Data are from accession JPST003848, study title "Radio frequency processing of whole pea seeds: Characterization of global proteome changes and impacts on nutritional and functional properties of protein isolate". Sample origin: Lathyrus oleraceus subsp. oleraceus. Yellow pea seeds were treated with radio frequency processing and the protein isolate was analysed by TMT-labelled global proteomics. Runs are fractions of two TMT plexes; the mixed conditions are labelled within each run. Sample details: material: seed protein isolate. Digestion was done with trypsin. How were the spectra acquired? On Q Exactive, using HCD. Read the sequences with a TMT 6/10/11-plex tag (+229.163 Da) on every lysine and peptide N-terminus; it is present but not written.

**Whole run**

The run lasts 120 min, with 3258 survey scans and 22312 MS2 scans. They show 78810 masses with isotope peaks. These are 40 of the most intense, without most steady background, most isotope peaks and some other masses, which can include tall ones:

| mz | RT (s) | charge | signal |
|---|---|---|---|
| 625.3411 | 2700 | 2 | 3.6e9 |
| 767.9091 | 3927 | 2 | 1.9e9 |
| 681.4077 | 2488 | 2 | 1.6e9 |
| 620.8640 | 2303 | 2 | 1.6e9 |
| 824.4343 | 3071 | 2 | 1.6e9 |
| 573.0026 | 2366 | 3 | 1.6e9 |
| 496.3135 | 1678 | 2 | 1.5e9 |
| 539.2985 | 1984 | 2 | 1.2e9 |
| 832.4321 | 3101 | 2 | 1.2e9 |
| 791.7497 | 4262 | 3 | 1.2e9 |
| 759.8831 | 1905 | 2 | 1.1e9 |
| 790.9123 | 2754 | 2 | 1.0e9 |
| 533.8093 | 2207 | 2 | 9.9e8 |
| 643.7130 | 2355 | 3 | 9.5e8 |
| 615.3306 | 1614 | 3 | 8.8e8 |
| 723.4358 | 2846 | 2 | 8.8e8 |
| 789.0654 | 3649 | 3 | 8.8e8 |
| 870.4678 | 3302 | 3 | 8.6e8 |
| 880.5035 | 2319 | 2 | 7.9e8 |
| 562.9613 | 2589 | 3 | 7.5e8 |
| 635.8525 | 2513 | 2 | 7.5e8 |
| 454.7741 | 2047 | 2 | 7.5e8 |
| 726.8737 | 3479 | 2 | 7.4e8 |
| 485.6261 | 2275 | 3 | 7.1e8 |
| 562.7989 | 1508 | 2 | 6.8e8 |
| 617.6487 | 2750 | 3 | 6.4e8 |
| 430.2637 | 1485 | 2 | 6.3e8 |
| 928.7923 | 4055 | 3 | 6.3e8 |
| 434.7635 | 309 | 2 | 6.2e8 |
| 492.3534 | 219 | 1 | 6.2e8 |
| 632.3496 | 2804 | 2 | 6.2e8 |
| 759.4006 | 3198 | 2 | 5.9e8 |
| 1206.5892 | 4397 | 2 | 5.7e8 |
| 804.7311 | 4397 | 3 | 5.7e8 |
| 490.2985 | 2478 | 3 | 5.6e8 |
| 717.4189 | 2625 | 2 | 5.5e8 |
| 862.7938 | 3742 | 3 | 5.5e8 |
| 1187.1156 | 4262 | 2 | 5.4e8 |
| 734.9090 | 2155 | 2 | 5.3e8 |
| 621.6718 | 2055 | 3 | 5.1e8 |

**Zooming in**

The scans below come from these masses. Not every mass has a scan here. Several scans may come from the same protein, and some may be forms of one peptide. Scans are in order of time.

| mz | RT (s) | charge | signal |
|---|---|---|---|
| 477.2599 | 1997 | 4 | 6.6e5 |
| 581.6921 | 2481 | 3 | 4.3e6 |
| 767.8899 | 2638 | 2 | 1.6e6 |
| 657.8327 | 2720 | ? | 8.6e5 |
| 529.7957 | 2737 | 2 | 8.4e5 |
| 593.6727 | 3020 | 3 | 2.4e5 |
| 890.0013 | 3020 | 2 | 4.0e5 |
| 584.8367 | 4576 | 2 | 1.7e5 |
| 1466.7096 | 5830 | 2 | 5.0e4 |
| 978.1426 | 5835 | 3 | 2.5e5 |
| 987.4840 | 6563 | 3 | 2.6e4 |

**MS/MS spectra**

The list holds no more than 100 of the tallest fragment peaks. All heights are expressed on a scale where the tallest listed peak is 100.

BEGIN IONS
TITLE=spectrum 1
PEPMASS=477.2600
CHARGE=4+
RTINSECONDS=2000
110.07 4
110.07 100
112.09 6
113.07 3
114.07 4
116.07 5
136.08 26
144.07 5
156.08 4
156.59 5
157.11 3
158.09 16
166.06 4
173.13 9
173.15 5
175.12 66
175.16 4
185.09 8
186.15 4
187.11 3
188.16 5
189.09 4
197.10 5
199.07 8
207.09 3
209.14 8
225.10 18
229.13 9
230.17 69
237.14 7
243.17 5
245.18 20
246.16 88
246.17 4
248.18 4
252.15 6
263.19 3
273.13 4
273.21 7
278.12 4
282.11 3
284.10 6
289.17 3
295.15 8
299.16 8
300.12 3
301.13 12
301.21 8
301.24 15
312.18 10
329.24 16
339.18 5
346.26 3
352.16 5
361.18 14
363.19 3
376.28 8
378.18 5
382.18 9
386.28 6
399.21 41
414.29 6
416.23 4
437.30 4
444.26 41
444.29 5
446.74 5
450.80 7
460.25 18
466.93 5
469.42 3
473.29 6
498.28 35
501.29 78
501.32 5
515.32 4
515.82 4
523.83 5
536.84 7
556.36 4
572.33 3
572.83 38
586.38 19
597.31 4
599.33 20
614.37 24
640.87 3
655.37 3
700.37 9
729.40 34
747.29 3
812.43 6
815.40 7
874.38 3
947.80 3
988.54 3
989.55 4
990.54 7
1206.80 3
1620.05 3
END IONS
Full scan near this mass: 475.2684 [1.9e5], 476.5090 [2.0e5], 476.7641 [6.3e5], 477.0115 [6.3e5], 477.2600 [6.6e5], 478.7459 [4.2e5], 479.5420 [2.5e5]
Likeliest peptide: ALKEEDYHVDAR isolated at M+2
Estimated confidence: 0.90
Source protein: Puromycin-sensitive aminopeptidase (KIW84_070865, A0A9D4ZV57)
Peak identities: 110.07 is immonium H; 112.09 is immonium R-NH3; 136.08 is immonium Y; 157.11 is y1-H2O; 158.09 is y1-NH3; 175.12 is y1; 229.13 is y2-NH3; 230.17 is intact tag; 246.16 is y2; 273.21 is a1; 299.16 is y5++; 301.21 is b1; 352.16 is internal HVD; 361.18 is y3; 386.28 is b3++; 414.29 is b2; 450.80 is b4++; 460.25 is y4; 515.32 is b5++; 515.82 is b5++ isotope; 572.83 is b6++; 597.31 is y5

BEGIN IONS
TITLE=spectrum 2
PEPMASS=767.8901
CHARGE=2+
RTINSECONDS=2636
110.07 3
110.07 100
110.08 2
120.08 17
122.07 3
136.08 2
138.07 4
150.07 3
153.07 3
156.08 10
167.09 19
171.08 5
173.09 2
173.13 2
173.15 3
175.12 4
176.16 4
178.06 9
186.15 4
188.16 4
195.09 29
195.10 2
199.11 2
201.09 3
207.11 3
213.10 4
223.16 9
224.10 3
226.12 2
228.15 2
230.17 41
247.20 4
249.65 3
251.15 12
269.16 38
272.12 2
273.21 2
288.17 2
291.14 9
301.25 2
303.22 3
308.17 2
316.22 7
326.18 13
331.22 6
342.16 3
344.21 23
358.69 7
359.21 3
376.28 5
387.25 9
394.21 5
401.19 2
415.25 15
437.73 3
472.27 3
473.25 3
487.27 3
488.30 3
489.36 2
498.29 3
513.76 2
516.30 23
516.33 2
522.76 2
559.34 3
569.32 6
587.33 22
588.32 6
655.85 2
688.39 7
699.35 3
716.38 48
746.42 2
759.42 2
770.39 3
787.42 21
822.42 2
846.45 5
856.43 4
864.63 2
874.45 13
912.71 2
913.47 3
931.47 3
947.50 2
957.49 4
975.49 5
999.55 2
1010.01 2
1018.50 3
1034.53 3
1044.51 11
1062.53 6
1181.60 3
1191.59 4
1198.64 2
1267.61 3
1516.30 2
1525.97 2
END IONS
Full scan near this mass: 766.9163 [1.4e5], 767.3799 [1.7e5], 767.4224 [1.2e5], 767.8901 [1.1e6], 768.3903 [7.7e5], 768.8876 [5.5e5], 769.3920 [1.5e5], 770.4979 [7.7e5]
Likeliest peptide: NATAEASTSFGHL
Estimated confidence: 0.99
Source protein: CUE domain-containing protein (KIW84_060836, A0A9D4W2E5)
Peak identities: 110.07 is immonium H; 120.08 is immonium F; 167.09 is internal GH-CO; 173.09 is internal AT; 195.09 is internal GH; 201.09 is internal AE; 230.17 is intact tag; 251.15 is y2-H2O; 269.16 is y2; 272.12 is internal AEA; 308.17 is y3-H2O; 316.22 is a1; 326.18 is y3; 342.16 is internal FGH; 344.21 is b1; 387.25 is a2; 401.19 is y8-H2O++; 415.25 is b2; 473.25 is y4; 488.30 is a3; 498.29 is b3-H2O; 516.30 is b3; 559.34 is a4; 569.32 is b4-H2O; 587.33 is b4; 688.39 is a5; 699.35 is b5-NH3; 716.38 is b5; 759.42 is a6; 770.39 is b6-NH3; 787.42 is b6; 846.45 is a7; 856.43 is b7-H2O; 874.45 is b7; 947.50 is a8; 957.49 is b8-H2O; 975.49 is b8; 1034.53 is a9; 1044.51 is b9-H2O; 1062.53 is b9

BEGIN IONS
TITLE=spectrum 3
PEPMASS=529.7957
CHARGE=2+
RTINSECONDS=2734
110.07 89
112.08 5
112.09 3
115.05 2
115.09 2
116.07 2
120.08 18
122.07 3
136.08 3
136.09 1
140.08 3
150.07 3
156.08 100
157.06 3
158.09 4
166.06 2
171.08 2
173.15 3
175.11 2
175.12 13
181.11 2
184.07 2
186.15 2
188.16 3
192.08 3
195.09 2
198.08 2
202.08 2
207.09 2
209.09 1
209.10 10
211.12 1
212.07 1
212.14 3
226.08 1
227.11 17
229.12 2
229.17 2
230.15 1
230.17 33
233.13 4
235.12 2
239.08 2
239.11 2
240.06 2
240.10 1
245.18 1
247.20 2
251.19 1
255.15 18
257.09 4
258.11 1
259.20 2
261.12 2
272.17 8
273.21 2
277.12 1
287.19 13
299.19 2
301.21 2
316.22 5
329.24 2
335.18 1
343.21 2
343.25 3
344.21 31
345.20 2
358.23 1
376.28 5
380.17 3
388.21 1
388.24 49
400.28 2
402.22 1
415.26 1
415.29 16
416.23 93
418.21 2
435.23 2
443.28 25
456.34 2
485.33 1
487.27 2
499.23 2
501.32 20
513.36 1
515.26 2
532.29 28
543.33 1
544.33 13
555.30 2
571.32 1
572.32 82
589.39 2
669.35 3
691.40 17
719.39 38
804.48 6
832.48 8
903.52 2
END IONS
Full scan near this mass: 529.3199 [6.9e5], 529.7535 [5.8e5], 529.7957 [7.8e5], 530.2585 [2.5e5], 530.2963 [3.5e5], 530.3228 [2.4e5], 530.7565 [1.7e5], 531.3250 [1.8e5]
Likeliest peptide: unassigned

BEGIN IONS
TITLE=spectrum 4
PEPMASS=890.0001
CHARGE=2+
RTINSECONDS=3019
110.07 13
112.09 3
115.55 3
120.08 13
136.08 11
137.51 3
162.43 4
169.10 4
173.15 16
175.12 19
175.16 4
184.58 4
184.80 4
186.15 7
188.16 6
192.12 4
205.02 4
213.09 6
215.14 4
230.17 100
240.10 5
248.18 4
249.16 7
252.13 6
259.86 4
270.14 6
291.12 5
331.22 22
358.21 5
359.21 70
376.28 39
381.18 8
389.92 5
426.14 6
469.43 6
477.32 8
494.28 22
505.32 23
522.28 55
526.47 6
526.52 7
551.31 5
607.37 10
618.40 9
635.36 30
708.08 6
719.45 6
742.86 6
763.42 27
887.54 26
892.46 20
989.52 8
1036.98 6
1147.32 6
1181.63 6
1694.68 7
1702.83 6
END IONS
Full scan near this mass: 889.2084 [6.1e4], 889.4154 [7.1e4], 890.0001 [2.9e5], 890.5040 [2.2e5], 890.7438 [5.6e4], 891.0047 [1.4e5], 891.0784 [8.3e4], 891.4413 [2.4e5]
Likeliest peptide: EYIQEPATIEK
Estimated confidence: 0.99
Source protein: Mitochondrial ATP synthase subunit G protein (KIW84_070559, A0A9D4ZUL7)
Peak identities: 136.08 is immonium Y; 169.10 is internal PA; 215.14 is internal TI; 230.17 is intact tag; 252.13 is internal PAT-H2O; 270.14 is internal PAT; 331.22 is a1; 359.21 is b1; 376.28 is y1; 494.28 is a2; 505.32 is y2; 522.28 is b2; 607.37 is a3; 618.40 is y3; 635.36 is b3; 719.45 is y4; 763.42 is b4; 887.54 is y6; 892.46 is b5; 989.52 is b6

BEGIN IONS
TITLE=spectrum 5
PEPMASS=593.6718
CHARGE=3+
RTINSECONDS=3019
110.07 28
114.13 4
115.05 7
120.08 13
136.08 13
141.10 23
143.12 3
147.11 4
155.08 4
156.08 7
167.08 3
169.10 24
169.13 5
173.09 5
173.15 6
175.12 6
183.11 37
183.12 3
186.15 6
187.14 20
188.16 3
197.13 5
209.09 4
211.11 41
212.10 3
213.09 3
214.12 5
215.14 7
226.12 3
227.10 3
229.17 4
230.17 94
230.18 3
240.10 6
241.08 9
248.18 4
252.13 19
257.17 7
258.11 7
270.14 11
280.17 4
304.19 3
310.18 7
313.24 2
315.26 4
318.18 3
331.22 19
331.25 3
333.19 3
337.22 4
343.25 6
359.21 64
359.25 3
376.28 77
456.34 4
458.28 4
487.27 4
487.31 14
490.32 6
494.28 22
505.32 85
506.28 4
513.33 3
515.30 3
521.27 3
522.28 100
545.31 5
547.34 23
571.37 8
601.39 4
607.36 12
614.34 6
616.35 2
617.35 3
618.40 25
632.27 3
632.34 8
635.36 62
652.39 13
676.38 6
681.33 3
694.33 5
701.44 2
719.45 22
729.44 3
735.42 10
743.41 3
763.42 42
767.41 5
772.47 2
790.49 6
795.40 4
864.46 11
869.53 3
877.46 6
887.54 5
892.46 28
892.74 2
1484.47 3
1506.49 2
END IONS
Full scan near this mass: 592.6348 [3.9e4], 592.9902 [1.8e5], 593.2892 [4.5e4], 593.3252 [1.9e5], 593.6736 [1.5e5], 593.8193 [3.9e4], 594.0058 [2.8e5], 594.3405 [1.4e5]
The same neutral mass as scan 4, in a different charge state and at about the same time. Recurring here: that scan's b3, b4, b5, y1, y2, y3, y4 and y6.
Likeliest peptide: EYIQEPATIEK
Estimated confidence: 0.99
Source protein: Mitochondrial ATP synthase subunit G protein (KIW84_070559, A0A9D4ZUL7)
Peak identities: 136.08 is immonium Y; 141.10 is internal PA-CO; 155.08 is internal AT-H2O; 169.10 is internal PA; 173.09 is internal AT; 187.14 is internal TI-CO; 197.13 is internal TI-H2O; 209.09 is internal EP-H2O; 215.14 is internal TI; 227.10 is internal EP; 230.17 is intact tag; 240.10 is internal QE-H2O; 252.13 is internal PAT-H2O; 258.11 is internal QE; 270.14 is internal PAT; 331.22 is a1; 359.21 is b1; 359.25 is y1-NH3; 376.28 is y1; 487.31 is y2-H2O; 494.28 is a2; 505.32 is y2; 522.28 is b2; 607.36 is a3; 617.35 is b3-H2O; 618.40 is y3; 635.36 is b3; 701.44 is y4-H2O; 719.45 is y4; 735.42 is a4; 763.42 is b4; 772.47 is y5-H2O; 790.49 is y5; 864.46 is a5; 869.53 is y6-H2O; 887.54 is y6; 892.46 is b5

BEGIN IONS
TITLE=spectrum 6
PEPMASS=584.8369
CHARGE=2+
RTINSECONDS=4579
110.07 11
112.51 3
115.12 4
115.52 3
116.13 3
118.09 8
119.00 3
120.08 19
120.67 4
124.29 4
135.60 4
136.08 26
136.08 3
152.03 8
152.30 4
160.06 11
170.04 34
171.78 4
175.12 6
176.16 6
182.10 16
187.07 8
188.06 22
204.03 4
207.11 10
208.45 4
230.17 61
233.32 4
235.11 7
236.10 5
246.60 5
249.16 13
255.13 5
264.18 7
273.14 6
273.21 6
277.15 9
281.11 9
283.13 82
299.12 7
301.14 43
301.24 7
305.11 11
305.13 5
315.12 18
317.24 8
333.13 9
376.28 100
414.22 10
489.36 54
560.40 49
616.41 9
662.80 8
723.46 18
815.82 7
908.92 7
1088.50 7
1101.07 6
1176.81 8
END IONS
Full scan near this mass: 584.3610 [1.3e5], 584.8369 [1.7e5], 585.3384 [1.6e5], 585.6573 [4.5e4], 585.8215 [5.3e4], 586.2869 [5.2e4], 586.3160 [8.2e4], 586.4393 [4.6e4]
Likeliest peptide: no reliable match

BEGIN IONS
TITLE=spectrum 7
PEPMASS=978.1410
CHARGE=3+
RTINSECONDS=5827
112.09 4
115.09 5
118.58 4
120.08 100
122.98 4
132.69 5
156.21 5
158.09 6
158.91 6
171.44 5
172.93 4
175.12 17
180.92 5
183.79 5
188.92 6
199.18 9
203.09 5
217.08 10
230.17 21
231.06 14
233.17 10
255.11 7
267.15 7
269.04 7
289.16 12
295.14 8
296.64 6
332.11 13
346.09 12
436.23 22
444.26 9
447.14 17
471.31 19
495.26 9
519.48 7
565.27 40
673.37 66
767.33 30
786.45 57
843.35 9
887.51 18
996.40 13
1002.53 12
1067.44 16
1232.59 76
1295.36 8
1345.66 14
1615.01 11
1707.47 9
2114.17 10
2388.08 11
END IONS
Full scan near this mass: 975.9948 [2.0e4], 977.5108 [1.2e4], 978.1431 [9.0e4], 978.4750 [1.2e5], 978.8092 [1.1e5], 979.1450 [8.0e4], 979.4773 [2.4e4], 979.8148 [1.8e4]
Likeliest peptide: LQSDLTDDDLFFLLANDSDEFNR
Estimated confidence: 0.99
Source protein: Puromycin-sensitive aminopeptidase (KIW84_070865, A0A9D4ZV57)
Peak identities: 112.09 is immonium R-NH3; 120.08 is immonium F; 158.09 is y1-NH3; 175.12 is y1; 217.08 is internal TD; 230.17 is intact tag; 231.06 is internal DD; 267.15 is internal FF-CO; 289.16 is y2; 295.14 is internal FF; 332.11 is internal TDD; 346.09 is internal DDD; 436.23 is y3; 447.14 is internal TDDD; 471.31 is b2; 565.27 is y4; 673.37 is b4; 767.33 is y6; 786.45 is b5; 887.51 is b6; 996.40 is y8; 1002.53 is b7; 1067.44 is y9; 1232.59 is b9; 1345.66 is b10

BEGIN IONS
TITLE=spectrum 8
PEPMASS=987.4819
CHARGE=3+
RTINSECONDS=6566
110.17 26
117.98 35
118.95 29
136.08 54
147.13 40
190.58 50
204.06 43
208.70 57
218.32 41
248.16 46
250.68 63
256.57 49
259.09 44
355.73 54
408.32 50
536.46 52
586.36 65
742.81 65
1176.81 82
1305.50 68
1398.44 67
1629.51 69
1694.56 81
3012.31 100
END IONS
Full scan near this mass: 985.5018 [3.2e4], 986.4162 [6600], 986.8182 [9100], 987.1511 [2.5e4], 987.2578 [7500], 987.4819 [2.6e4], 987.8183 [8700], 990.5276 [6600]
Likeliest peptide: unassigned

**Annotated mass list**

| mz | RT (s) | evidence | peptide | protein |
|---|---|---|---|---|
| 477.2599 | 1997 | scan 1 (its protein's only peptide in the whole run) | ALKEEDYHVDAR isolated at M+2 | Puromycin-sensitive aminopeptidase (A0A9D4ZV57) (rests on one peptide) |
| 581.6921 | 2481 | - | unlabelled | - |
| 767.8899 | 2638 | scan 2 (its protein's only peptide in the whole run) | NATAEASTSFGHL | CUE domain-containing protein (A0A9D4W2E5) (rests on one peptide) |
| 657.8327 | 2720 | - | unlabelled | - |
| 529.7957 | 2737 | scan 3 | unlabelled | - |
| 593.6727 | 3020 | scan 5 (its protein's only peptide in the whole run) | EYIQEPATIEK | Mitochondrial ATP synthase subunit G protein (A0A9D4ZUL7) (rests on one peptide) |
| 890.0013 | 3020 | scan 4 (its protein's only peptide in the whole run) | EYIQEPATIEK | Mitochondrial ATP synthase subunit G protein (A0A9D4ZUL7) (rests on one peptide) |
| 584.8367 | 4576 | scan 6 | unlabelled | - |
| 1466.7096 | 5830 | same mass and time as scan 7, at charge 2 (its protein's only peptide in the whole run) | LQSDLTDDDLFFLLANDSDEFNR | Puromycin-sensitive aminopeptidase (A0A9D4ZV57) (rests on one peptide) |
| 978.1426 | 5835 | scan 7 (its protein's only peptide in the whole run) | LQSDLTDDDLFFLLANDSDEFNR | Puromycin-sensitive aminopeptidase (A0A9D4ZV57) (rests on one peptide) |
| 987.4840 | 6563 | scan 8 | unlabelled | - |

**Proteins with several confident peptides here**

- Scans 1 and 7: 2 peptides of Puromycin-sensitive aminopeptidase (KIW84_070865, A0A9D4ZV57). These scans cover residues 164-175 and 652-674 of its 981 residues.